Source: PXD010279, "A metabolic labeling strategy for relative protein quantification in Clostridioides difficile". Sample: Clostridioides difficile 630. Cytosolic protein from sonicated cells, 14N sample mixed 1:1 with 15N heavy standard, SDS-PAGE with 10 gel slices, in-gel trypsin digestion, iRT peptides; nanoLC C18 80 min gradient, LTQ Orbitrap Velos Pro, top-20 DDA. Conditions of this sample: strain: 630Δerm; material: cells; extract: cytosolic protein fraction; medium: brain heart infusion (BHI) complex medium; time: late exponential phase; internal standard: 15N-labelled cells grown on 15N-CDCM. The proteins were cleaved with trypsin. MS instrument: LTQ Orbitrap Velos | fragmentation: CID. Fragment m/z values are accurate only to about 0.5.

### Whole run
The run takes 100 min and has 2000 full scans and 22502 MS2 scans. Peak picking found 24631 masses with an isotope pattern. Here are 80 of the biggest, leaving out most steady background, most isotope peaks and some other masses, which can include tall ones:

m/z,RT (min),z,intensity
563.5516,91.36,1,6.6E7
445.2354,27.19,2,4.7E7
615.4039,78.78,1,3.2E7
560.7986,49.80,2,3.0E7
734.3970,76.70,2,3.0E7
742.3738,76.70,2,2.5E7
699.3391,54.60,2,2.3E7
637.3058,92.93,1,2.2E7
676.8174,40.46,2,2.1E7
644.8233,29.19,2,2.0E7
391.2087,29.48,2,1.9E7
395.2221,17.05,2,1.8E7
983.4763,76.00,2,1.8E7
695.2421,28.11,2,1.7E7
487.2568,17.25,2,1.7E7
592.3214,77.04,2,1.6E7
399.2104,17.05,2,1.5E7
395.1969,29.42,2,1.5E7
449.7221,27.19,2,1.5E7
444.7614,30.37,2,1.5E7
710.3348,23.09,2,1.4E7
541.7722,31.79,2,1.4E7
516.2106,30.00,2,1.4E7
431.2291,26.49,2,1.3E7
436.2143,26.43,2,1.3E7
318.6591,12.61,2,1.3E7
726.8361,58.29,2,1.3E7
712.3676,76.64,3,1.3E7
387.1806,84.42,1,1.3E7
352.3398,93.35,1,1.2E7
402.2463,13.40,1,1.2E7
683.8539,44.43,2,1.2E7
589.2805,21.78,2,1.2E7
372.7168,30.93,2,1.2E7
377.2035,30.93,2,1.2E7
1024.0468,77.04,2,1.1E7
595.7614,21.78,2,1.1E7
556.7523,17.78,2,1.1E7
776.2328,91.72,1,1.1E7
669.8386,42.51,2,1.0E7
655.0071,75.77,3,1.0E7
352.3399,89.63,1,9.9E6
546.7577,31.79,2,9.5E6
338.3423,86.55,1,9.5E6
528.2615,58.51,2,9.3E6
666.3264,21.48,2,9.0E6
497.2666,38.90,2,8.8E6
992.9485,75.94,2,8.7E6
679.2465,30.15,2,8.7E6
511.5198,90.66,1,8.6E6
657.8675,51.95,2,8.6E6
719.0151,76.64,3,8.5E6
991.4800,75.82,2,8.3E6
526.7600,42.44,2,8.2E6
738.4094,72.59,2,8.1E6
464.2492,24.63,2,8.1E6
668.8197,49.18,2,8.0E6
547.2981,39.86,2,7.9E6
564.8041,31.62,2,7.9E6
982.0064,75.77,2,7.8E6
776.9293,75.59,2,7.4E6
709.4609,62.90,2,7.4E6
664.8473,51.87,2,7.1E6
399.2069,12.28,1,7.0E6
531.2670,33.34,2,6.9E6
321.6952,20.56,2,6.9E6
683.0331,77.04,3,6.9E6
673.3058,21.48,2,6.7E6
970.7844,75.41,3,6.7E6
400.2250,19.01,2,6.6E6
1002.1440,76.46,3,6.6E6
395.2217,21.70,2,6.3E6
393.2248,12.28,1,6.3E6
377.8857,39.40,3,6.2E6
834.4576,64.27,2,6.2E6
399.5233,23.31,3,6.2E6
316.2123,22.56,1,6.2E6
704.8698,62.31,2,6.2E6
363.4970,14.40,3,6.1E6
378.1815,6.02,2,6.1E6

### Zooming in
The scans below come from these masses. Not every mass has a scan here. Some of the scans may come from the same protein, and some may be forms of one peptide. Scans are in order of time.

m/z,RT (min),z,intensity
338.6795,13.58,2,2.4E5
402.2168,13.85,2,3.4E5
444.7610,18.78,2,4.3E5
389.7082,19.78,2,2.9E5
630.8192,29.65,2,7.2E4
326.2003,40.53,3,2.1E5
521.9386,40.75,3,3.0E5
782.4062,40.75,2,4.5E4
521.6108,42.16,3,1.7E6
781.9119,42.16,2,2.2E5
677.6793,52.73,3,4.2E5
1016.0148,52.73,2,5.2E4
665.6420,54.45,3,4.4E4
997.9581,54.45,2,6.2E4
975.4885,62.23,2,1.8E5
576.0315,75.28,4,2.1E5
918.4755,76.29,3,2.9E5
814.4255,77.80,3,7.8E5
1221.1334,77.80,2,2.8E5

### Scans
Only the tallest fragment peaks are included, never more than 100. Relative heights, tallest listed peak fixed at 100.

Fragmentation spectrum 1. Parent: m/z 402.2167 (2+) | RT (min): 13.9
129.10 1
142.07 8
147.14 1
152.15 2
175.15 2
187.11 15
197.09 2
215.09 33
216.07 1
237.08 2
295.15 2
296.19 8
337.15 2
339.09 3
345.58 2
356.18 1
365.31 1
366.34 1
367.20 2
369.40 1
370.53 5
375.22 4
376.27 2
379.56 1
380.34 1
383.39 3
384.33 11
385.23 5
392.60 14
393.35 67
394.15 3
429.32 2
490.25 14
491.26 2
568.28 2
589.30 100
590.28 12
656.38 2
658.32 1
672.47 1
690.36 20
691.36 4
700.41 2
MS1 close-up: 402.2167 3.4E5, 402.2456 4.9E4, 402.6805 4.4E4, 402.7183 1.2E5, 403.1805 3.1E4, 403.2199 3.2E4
Peptide candidates:
  ITVDNNK | 0.99
Ions assigned:
y_5 589.30
precursor-18(2+) 393.35
b_2 215.09
y_6 690.36
a_2 187.11
y_4 490.25
y_5 M+1 590.28
b_3-18 296.19
y_3 375.22
y_6 M+1 691.36
y_5(2+) 295.15
y_4 M+1 491.26

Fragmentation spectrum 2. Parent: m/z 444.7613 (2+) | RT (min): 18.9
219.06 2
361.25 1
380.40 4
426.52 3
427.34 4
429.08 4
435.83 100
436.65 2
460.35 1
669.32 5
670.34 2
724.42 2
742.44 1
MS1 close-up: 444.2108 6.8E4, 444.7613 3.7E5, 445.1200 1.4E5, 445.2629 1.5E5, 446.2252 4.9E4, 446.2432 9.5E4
Peptide candidates:
  EGNKVTLK | 0.99
Ions assigned:
precursor-18(2+) 435.83
y_7(2+) 380.40
b_4 429.08
b_7-18 724.42
y_3 361.25

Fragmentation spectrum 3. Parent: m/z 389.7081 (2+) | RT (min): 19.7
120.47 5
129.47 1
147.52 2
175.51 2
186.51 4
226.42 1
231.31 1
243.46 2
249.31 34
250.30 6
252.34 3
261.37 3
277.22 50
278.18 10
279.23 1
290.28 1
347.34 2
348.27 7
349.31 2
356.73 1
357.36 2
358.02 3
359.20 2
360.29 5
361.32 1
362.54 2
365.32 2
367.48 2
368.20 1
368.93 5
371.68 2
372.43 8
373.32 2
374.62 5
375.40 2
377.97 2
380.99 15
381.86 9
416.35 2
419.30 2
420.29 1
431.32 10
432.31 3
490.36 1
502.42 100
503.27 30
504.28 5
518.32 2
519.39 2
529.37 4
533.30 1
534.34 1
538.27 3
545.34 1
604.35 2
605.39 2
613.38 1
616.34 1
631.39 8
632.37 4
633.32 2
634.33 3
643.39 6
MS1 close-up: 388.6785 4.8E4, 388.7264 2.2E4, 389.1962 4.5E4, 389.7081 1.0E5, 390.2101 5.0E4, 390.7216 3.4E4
Peptide candidates:
  FEAAVNK | 0.99
Ions assigned:
y_5 502.42
b_2 277.22
a_2 249.31
y_5 M+1 503.27
precursor-18(2+) 380.99
y_4 431.32
y_6 631.39
b_3 348.27
y_3 360.29
b_6 632.37
y_2 261.37
y_4 M+1 432.31
b_4 419.30
a_6 604.35
b_6 M+1 633.32
y_3 M+1 361.32

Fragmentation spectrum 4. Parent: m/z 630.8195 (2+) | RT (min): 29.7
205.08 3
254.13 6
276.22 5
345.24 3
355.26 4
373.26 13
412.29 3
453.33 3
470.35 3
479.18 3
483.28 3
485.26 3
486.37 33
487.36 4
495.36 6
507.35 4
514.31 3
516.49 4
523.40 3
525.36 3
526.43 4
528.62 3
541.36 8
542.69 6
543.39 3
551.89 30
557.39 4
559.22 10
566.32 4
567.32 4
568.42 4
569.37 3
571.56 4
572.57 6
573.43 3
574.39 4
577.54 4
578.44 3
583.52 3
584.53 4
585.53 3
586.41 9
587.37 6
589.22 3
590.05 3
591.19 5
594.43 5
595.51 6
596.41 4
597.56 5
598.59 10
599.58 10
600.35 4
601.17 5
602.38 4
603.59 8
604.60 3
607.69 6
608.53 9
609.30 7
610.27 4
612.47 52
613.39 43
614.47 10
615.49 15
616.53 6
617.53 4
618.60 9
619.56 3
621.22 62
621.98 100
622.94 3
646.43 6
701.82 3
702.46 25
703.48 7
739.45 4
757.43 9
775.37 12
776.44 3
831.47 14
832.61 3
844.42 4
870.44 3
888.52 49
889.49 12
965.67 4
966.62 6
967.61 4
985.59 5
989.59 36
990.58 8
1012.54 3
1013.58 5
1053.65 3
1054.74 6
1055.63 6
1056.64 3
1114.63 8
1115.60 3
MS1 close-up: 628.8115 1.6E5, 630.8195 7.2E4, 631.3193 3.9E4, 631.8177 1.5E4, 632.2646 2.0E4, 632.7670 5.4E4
Peptide candidates:
  ASLTGESEPIEK | 0.99
Ions assigned:
precursor-18(2+) 621.98
y_8 888.52
y_9 989.59
y_4 486.37
y_10(2+) 551.89
y_6 702.46
y_5 615.49
y_7 831.47
b_4 373.26
b_8 775.37
y_8 M+1 889.49
b_6 559.22
y_11-18(2+) 586.41
b_8-18 757.43
b_6-18 541.36
y_9 M+1 990.58
b_11 1114.63
y_6 M+1 703.48
y_5 M+1 616.53
b_7 646.43
b_3-18 254.13
b_10 985.59
y_2 276.22
y_4 M+1 487.36
b_4-18 355.26
b_5-18 412.29
y_7 M+1 832.61
b_8 M+1 776.44
b_11 M+1 1115.60
a_4 345.24

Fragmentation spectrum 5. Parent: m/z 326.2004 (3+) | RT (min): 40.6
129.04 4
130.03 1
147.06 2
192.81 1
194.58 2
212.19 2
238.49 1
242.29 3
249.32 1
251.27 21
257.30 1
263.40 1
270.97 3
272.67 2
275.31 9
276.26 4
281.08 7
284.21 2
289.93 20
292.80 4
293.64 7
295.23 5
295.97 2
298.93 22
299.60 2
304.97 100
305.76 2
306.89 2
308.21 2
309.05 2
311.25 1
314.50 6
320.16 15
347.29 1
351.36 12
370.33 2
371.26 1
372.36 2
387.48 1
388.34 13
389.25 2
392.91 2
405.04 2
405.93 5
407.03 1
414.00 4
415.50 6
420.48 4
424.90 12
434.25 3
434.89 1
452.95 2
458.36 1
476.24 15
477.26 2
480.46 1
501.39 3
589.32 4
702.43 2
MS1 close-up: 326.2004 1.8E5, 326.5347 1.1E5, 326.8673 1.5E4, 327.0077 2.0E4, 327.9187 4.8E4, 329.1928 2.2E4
Peptide candidates:
  M(ox)KAELIKK | 0.99
Ions assigned:
y_4(2+) 251.27
precursor-18(3+) 320.16
b_4 476.24
y_3 388.34
y_6(2+) 351.36
y_2 275.31
y_7(2+) 415.50
b_5(2+) 295.23
b_5 589.32
y_4 501.39
y_3 M+1 389.25
b_4 M+1 477.26
y_1 147.06

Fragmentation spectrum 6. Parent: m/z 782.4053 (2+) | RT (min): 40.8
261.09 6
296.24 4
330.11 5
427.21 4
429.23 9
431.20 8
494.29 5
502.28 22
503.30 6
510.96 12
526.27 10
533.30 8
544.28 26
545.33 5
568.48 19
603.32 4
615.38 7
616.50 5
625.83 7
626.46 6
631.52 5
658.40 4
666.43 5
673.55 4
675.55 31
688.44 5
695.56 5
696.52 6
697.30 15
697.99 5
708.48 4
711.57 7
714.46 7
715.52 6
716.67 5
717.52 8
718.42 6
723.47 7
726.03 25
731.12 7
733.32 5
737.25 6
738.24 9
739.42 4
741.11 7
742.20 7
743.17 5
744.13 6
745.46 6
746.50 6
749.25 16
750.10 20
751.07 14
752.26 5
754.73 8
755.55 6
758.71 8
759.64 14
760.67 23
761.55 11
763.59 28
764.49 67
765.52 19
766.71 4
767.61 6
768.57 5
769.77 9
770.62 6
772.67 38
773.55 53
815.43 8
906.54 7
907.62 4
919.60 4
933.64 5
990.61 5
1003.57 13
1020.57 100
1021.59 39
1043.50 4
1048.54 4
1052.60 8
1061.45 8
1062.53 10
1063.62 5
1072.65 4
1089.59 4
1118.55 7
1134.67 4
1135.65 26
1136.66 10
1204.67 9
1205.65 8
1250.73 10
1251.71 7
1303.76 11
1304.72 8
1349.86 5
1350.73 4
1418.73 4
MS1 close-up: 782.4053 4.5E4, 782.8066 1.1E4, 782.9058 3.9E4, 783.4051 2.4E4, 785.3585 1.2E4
Relative to scan 1, this peptide measures about 760.38 Da heavier. Moved by the same mass, divided by the ion's charge: that scan's y_3 to 1135.65 (y_10 here), y_4 to 1250.73 (y_11 here), y_5(2+) to 675.55 (y_12(2+) here).
Peptide candidates:
  ITVDN(deam)NKFEAAVNK | 0.98
Ions assigned:
y_9 1020.57
precursor-18(2+) 773.55
y_9 M+1 1021.59
y_12(2+) 675.55
y_10 1135.65
b_5 544.28
y_13(2+) 726.03
y_5 502.28
y_10(2+) 568.48
y_9-17 1003.57
y_9(2+) 510.96
b_12 1303.76
b_9 1062.53
y_10 M+1 1136.66
b_5-18 526.27
y_11 1250.73
b_11 1204.67
b_4 429.23
b_12 M+1 1304.72
b_11 M+1 1205.65
y_4 431.20
y_10-17 1118.55
y_8 906.54
y_11(2+) 625.83
y_11 M+1 1251.71
y_2 261.09
y_5 M+1 503.30
b_9 M+1 1063.62
b_5 M+1 545.33
b_3-18 296.24
b_6 658.40
y_8 M+1 907.62

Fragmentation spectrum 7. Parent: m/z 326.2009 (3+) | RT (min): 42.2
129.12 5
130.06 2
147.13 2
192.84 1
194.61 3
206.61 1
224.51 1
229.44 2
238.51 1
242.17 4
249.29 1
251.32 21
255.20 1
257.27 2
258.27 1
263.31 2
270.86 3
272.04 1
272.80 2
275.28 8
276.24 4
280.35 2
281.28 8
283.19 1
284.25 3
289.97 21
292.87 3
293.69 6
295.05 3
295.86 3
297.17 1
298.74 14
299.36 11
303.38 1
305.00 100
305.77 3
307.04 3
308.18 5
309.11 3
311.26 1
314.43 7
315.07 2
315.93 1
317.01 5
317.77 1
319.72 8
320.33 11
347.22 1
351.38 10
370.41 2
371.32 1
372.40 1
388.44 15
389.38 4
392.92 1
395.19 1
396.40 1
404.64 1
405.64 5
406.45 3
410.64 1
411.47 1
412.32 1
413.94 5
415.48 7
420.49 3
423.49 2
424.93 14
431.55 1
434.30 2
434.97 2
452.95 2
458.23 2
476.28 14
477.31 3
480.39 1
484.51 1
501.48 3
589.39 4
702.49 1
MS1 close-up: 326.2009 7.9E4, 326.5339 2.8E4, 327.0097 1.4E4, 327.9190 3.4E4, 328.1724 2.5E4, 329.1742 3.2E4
Same precursor as scan 5, but 2 min later. Recurring here: scan 5's b_5, y_1, y_2, y_3, y_4, y_4(2+), y_6(2+) and y_7(2+).
Peptide candidates:
  M(ox)KAELIKK | 0.99
Ions assigned:
y_4(2+) 251.32
y_3 388.44
b_4 476.28
precursor-18(3+) 320.33
y_6(2+) 351.38
y_2 275.28
y_7(2+) 415.48
b_5 589.39
y_3 M+1 389.38
y_4 501.48
b_4 M+1 477.31
y_1 147.13
y_2-18 257.27

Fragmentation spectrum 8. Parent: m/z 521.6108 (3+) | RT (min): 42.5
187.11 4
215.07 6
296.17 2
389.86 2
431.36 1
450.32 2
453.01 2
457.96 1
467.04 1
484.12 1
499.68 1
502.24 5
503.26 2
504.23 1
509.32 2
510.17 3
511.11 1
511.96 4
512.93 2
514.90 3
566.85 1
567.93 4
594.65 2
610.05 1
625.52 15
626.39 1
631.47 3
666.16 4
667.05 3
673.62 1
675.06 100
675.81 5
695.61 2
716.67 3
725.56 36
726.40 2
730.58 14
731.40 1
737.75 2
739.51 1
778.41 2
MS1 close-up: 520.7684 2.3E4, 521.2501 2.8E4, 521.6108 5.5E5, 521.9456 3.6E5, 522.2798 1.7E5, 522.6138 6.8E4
Compared with scan 6, the neutral mass is about 0.99 Da lighter. Recurring here: scan 6's y_5, y_11(2+), y_12(2+) and y_13(2+).
Peptide candidates:
  ITVDNNKFEAAVNK | 0.99
Ions assigned:
y_12(2+) 675.06
y_13(2+) 725.56
y_11(2+) 625.52
b_2 215.07
y_5 502.24
y_10(2+) 567.93
a_2 187.11
y_6 631.47
y_12(3+) 450.32
y_5 M+1 503.26

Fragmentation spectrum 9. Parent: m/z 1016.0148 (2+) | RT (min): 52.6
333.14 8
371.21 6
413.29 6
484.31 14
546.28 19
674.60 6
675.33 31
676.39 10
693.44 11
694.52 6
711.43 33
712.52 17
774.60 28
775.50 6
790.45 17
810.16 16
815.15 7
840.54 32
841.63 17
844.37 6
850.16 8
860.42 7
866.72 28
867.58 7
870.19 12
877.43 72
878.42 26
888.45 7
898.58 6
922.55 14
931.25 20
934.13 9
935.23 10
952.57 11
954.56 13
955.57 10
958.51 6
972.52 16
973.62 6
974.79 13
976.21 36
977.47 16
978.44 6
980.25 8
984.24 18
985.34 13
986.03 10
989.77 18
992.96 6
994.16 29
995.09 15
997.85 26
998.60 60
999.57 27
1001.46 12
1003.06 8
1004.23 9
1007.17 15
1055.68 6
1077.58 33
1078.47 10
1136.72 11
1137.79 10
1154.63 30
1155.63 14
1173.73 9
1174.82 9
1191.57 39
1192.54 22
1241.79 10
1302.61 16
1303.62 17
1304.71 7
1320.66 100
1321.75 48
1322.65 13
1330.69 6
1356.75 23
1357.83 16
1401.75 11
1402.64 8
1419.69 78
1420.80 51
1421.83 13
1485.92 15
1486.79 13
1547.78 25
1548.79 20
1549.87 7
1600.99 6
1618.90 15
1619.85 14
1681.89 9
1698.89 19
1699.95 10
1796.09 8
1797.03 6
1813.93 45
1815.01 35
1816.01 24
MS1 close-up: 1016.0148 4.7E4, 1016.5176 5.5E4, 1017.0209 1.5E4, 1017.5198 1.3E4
Peptide candidates:
  GIEIAKVENTVSDENVDAK | 0.99
Ions assigned:
y_12 1320.66
y_13 1419.69
y_8 877.43
y_13 M+1 1420.80
y_12 M+1 1321.75
b_17 1813.93
y_11 1191.57
b_17 M+1 1815.01
y_10 1077.58
b_7 711.43
b_8 840.54
y_6 675.33
b_11 1154.63
y_16(2+) 866.72
y_14(2+) 774.60
y_8 M+1 878.42
y_14 1547.78
b_13 1356.75
y_11 M+1 1192.54
y_14 M+1 1548.79
y_17(2+) 931.25
b_16 1698.89
y_5 546.28
y_12-17 1303.62
b_8 M+1 841.63
b_7 M+1 712.52
y_7 790.45
y_15(2+) 810.16
y_12-18 1302.61
b_13 M+1 1357.83
precursor-18(2+) 1007.17
b_14 1485.92
y_15 1618.90
y_15 M+1 1619.85
b_5 484.31
b_11 M+1 1155.63
b_14 M+1 1486.79
b_9 954.56
b_11-18 1136.72
b_7-18 693.44
y_6 M+1 676.39
y_10 M+1 1078.47
b_16 M+1 1699.95
b_11-18 M+1 1137.79
b_9 M+1 955.57
b_12 1241.79
b_16-17 1681.89
y_3 333.14
b_16(2+) 850.16
y_12-17 M+1 1304.71
y_8-17 860.42
b_10 1055.68
y_9-18 958.51
b_4 413.29

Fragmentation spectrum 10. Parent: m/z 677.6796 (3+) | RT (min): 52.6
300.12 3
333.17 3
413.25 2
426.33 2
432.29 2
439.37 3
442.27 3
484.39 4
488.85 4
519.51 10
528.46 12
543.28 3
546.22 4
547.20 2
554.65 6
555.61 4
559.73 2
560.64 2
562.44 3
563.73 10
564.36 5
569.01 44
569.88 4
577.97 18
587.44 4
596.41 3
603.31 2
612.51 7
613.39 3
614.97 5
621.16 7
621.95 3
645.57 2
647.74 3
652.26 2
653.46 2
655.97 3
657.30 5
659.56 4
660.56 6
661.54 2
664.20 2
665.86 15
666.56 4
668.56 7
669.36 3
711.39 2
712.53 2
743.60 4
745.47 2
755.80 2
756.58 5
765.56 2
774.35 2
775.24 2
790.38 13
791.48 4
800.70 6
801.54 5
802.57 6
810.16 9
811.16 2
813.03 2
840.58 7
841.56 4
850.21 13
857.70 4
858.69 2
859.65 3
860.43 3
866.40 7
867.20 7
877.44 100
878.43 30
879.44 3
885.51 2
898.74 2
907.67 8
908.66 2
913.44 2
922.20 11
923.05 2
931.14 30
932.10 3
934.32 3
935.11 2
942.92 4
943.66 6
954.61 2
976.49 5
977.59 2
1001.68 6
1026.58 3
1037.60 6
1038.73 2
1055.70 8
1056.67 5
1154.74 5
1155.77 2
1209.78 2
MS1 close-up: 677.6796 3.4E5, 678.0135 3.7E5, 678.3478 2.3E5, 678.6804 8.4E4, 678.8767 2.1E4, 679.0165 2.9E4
The same neutral mass as scan 9, at another charge and at about the same time. Recurring here: scan 9's b_10, b_11, b_16(2+), y_3, y_7, y_8, y_15(2+) and y_17(2+).
Peptide candidates:
  GIEIAKVENTVSDENVDAK | 0.99
Ions assigned:
y_8 877.44
b_11-18(2+) 569.01
y_17(2+) 931.14
y_8 M+1 878.43
b_11(2+) 577.97
y_7 790.38
b_16(2+) 850.21
b_10(2+) or y_5-18 528.46
y_17-18(2+) 922.20
b_10-18(2+) 519.51
y_15(2+) 810.16
b_10 1055.70
b_8 840.58
b_10 M+1 1056.67
b_11 1154.74
y_9 976.49
y_9(2+) 488.85
b_8 M+1 841.56
b_5 484.39
y_11(2+) 596.41
y_8-17 860.43
y_3 333.17
b_4 413.25
y_9 M+1 977.59
b_11 M+1 1155.77
b_9 954.61
y_4 432.29

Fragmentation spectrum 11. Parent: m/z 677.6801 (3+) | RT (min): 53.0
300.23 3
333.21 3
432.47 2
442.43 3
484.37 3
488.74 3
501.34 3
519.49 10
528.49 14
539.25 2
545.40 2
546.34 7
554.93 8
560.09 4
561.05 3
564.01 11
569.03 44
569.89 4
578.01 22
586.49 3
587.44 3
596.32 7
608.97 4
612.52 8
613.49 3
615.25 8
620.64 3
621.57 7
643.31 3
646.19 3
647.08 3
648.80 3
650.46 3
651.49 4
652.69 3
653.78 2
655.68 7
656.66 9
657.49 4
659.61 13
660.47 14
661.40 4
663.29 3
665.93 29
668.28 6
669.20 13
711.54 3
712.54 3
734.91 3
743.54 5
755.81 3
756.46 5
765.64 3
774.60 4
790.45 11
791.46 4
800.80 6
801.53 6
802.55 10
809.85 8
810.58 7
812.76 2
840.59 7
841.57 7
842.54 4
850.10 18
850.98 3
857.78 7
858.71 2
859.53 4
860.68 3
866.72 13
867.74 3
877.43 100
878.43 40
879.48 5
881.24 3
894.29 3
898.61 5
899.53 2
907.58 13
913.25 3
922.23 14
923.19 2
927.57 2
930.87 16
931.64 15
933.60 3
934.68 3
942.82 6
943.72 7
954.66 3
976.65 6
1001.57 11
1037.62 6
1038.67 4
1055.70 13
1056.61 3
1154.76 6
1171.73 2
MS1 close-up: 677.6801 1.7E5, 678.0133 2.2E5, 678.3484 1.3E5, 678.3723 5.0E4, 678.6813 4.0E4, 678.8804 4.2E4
The same precursor as scan 10 and at about the same time. Shared peaks include scan 10's b_16(2+), y_3, y_4, y_7, y_8, y_9, y_15(2+) and y_17(2+).
Peptide candidates:
  GIEIAKVENTVSDENVDAK | 0.99
Ions assigned:
y_8 877.43
b_11-18(2+) 569.03
y_8 M+1 878.43
b_11(2+) 578.01
b_16(2+) 850.10
y_17(2+) 930.87
b_10(2+) 528.49
y_17-18(2+) 922.23
y_16(2+) 866.72
b_17(2+) 907.58
b_10 1055.70
y_7 790.45
b_10-18(2+) 519.49
b_6 612.52
y_15(2+) 809.85
b_8 840.59
y_5 546.34
y_9 976.65
b_11 1154.76
y_7 M+1 791.46
b_5 484.37
y_3 333.21
b_3 300.23
b_7 711.54
b_10 M+1 1056.61
b_6 M+1 613.49
b_9 954.66
y_4 432.47

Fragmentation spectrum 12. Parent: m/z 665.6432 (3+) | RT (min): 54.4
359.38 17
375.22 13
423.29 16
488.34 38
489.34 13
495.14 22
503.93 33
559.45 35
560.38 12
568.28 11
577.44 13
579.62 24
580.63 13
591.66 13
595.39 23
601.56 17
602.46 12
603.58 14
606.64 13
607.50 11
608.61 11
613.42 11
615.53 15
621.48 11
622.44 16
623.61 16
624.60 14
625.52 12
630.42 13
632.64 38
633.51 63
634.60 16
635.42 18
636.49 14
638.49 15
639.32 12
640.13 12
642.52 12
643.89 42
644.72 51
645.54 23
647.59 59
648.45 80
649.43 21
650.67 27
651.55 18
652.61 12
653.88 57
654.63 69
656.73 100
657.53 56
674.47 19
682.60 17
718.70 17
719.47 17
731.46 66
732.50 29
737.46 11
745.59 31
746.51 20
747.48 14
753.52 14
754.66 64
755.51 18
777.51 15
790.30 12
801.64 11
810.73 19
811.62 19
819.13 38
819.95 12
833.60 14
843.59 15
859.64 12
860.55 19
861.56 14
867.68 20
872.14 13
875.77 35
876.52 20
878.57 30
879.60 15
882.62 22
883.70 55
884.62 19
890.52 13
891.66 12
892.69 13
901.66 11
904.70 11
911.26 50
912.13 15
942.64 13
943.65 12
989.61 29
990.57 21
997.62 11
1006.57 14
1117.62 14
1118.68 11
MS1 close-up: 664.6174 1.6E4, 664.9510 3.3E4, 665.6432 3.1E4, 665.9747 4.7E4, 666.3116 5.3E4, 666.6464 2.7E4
Peptide candidates:
  NM(ox)LLGSDLEQM(ox)GDAELAR | 0.99
Ions assigned:
y_7 731.46
y_14(2+) or b_14(2+) 754.66
b_17(2+) 911.26
b_4 or y_4 488.34
b_15(2+) 819.13
y_5 559.45
b_16(2+) 875.77
y_9(2+) 503.93
b_14-18(2+) or y_14-18(2+) 745.59
y_8 878.57
y_7 M+1 732.50
b_9 989.61
b_9 M+1 990.57
y_16(2+) 867.68
y_6 674.47
b_8 860.55
y_12(2+) 682.60
y_3 359.38
y_8 M+1 879.60
y_9 1006.57
b_10 1117.62
b_3 375.22
y_5 M+1 560.38
b_10 M+1 1118.68

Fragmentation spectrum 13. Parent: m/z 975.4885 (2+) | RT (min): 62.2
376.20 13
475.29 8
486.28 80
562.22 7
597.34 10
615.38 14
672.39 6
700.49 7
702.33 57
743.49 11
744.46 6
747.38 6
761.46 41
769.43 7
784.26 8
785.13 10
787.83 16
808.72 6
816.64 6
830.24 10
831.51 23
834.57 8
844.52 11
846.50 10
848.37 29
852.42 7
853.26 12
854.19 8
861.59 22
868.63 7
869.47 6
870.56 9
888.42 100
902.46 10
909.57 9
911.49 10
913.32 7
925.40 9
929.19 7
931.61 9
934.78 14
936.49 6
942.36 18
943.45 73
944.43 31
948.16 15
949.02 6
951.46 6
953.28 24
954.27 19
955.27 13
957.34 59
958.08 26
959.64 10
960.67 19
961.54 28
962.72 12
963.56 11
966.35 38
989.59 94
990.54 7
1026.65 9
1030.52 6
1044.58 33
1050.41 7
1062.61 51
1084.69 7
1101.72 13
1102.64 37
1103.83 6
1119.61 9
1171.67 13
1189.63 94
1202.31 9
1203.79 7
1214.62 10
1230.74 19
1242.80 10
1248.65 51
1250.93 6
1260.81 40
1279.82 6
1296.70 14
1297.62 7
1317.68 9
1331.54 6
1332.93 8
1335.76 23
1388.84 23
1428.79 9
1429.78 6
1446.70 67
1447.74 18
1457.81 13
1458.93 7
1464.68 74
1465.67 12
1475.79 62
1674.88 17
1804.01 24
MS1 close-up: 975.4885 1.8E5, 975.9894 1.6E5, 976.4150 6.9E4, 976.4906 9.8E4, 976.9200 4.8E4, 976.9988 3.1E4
Relative to scan 4, this peptide measures about 689.34 Da heavier. Shared peaks include that scan's y_4, y_5, y_6, y_7, y_8 and y_9. Shifted by that mass: that scan's b_4 to 1062.61 (b_10 here), b_6 to 1248.65 (b_12 here), b_7 to 1335.76 (b_13 here), b_8 to 1464.68 (b_14 here), b_10 to 1674.88 (b_16 here).
Peptide candidates:
  DLFVSQASLTGESEPIEK | 0.99
Ions assigned:
y_8 888.42
y_9 989.59
y_11 1189.63
y_4 486.28
b_14 1464.68
b_9-18 943.45
b_14-18 1446.70
y_14 1475.79
y_6 702.33
b_10 1062.61
b_12 1248.65
b_7 761.46
y_12 1260.81
precursor-18(2+) 966.35
y_10 1102.64
b_10-18 1044.58
b_9-18 M+1 944.43
b_8 848.37
b_9 961.54
b_17 1804.01
y_7 831.51
b_13 1335.76
y_13 1388.84
y_16(2+) 861.59
b_12-18 1230.74
b_16 1674.88
y_5 615.38
y_14-18 1457.81
y_11-18 1171.67
b_3 376.20
b_11-18 1101.72
b_9 M+1 962.72
b_14 M+1 1465.67
b_7-18 743.49
y_5-18 597.34
b_11 1119.61
b_13-18 1317.68
y_8-18 870.56
b_4 475.29
y_14-18 M+1 1458.93
y_10-18 1084.69
y_9 M+1 990.54
b_5 562.22
y_10 M+1 1103.83
b_6-18 672.39

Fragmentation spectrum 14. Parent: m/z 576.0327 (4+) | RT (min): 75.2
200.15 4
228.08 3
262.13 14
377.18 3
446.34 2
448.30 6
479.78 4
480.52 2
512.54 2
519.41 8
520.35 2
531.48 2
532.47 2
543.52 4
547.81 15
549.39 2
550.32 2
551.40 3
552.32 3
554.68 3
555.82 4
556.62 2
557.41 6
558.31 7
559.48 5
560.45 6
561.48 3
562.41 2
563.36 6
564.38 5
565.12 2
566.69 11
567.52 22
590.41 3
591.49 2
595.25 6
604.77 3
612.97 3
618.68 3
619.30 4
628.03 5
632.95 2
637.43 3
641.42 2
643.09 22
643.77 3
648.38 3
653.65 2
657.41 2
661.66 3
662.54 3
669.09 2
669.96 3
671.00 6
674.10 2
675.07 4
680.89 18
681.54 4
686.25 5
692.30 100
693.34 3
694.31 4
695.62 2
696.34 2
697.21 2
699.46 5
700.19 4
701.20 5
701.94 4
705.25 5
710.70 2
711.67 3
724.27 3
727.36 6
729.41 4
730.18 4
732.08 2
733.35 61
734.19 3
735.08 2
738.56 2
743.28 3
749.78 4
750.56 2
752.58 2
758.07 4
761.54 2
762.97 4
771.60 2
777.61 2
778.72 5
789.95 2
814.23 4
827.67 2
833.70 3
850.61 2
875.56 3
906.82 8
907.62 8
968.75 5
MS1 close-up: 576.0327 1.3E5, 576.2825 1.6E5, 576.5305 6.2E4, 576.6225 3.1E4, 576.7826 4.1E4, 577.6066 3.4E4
Peptide candidates:
  NLM(ox)DLAIIHKTEEEEAADSR | 0.99
Ions assigned:
y_18(3+) 692.30
b_18(3+) 680.89
y_2 262.13
y_5 519.41
y_16(2+) 906.82
y_4 448.30
y_6 648.38
y_3 377.18
y_5 M+1 520.35

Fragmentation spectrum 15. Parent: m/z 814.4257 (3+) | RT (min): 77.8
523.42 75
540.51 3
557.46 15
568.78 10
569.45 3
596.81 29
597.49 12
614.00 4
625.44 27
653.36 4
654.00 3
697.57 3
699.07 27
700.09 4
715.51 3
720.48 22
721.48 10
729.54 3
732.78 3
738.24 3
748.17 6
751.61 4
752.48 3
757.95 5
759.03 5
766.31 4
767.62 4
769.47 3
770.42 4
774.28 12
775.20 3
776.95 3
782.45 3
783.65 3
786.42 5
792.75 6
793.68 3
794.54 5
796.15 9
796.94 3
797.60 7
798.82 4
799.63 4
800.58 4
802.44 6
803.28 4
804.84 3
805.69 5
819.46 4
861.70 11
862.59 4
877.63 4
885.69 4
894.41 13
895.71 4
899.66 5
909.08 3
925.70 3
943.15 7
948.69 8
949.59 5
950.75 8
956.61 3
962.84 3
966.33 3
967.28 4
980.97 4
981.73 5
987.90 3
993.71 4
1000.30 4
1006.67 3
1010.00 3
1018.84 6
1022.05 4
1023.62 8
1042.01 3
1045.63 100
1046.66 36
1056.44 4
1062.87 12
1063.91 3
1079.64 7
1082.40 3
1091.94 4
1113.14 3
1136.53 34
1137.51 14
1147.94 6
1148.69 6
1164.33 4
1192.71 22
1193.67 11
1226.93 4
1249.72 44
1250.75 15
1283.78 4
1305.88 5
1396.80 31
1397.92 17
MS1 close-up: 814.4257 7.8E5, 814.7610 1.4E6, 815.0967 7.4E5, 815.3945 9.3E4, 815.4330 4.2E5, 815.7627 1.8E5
Peptide candidates:
  GIFYNDAIEILFPEVYPEAIK | 0.99
Ions assigned:
y_9 1045.63
y_9(2+) 523.42
b_11 1249.72
y_9 M+1 1046.66
y_19(2+) or b_10 1136.53
b_12 1396.80
y_10(2+) 596.81
b_12(2+) 699.07
b_11(2+) 625.44
y_10 or y_20(2+) 1192.71
y_6 720.48
b_12 M+1 1397.92
b_11 M+1 1250.75
y_5 557.46
b_8 894.41
y_18(2+) 1062.87
y_13(2+) 774.28
b_15(2+) 861.70
y_6 M+1 721.48
b_10(2+) 568.78
y_8 948.69
b_9 1023.62
y_11 1305.88
y_8 M+1 949.59
y_7 819.46

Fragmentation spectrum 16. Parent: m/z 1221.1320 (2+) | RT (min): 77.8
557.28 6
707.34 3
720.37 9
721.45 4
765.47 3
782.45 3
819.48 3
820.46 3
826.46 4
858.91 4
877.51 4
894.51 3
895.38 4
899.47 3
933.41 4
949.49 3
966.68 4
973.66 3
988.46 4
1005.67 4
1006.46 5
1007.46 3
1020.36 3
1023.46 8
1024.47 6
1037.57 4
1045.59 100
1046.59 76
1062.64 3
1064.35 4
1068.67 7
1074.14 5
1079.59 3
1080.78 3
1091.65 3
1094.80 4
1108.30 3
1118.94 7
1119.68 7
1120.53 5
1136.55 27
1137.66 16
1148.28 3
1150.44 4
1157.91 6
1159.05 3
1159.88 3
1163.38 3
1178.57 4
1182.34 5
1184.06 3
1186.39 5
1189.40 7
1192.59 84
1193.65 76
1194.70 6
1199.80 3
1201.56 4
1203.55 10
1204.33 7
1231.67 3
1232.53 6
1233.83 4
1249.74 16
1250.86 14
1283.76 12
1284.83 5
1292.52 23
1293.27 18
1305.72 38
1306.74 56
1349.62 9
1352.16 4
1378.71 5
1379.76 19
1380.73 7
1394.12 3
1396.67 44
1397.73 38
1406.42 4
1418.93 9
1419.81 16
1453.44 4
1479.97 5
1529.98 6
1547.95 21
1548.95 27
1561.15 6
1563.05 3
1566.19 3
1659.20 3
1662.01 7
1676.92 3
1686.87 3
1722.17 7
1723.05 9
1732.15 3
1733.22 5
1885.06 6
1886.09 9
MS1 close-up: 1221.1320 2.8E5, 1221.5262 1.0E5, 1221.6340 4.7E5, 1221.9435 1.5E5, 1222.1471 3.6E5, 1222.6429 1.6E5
The same neutral mass as scan 15, at another charge and at about the same time. Recurring here: scan 15's b_9, b_11, b_12, y_5, y_6, y_7, y_9 and y_11.
Peptide candidates:
  GIFYNDAIEILFPEVYPEAIK | 0.99
Ions assigned:
y_9 1045.59
y_10 1192.59
y_9 M+1 1046.59
y_10 M+1 1193.65
b_12 1396.67
b_12 M+1 1397.73
y_11 1305.72
b_10 1136.55
y_13 1547.95
b_12-17 1379.76
b_10 M+1 1137.66
b_11 1249.74
b_11 M+1 1250.86
y_12 1418.93
y_6 720.37
b_9 1023.46
b_12-17 M+1 1380.73
y_5 557.28
b_9 M+1 1024.47
b_16 1885.06
b_11-17 1232.53
b_12-18 1378.71
b_9-17 1006.46
b_8-17 877.51
y_6 M+1 721.45
b_8 894.51
b_11-18 1231.67
y_7 819.48
b_9-17 M+1 1007.46

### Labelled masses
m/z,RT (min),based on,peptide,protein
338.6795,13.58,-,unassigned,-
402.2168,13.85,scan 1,ITVDNNK,tig
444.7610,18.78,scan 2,EGNKVTLK,tig
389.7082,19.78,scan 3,FEAAVNK,tig
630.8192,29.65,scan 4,ASLTGESEPIEK,mgtA
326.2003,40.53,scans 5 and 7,M(ox)KAELIKK,tig
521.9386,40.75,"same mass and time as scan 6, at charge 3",ITVDN(deam)NKFEAAVNK,tig
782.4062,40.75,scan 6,ITVDN(deam)NKFEAAVNK,tig
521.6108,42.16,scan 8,ITVDNNKFEAAVNK,tig
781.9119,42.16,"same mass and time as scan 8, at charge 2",ITVDNNKFEAAVNK,tig
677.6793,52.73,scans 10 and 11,GIEIAKVENTVSDENVDAK,tig
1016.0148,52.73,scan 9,GIEIAKVENTVSDENVDAK,tig
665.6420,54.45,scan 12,NM(ox)LLGSDLEQM(ox)GDAELAR,mgtA
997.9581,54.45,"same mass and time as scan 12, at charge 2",NM(ox)LLGSDLEQM(ox)GDAELAR,mgtA
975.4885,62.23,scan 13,DLFVSQASLTGESEPIEK,mgtA
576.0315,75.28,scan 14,NLM(ox)DLAIIHKTEEEEAADSR,mgtA
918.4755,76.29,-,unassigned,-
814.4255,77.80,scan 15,GIFYNDAIEILFPEVYPEAIK,tig
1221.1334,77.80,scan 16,GIFYNDAIEILFPEVYPEAIK,tig

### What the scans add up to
- Scans 1, 2, 3, 5, 6, 7, 8, 9, 10, 11, 15 and 16: 7 peptides of Trigger factor (tig, Q180E9). These scans cover residues 1-30, 61-81 and 123-141 of its 428 residues.
- Scans 4, 12, 13 and 14: 4 peptides of Magnesium-transporting ATPase, P-type 1 (mgtA, Q180M0). These scans cover residues 200-217, 409-428 and 588-605 of its 921 residues.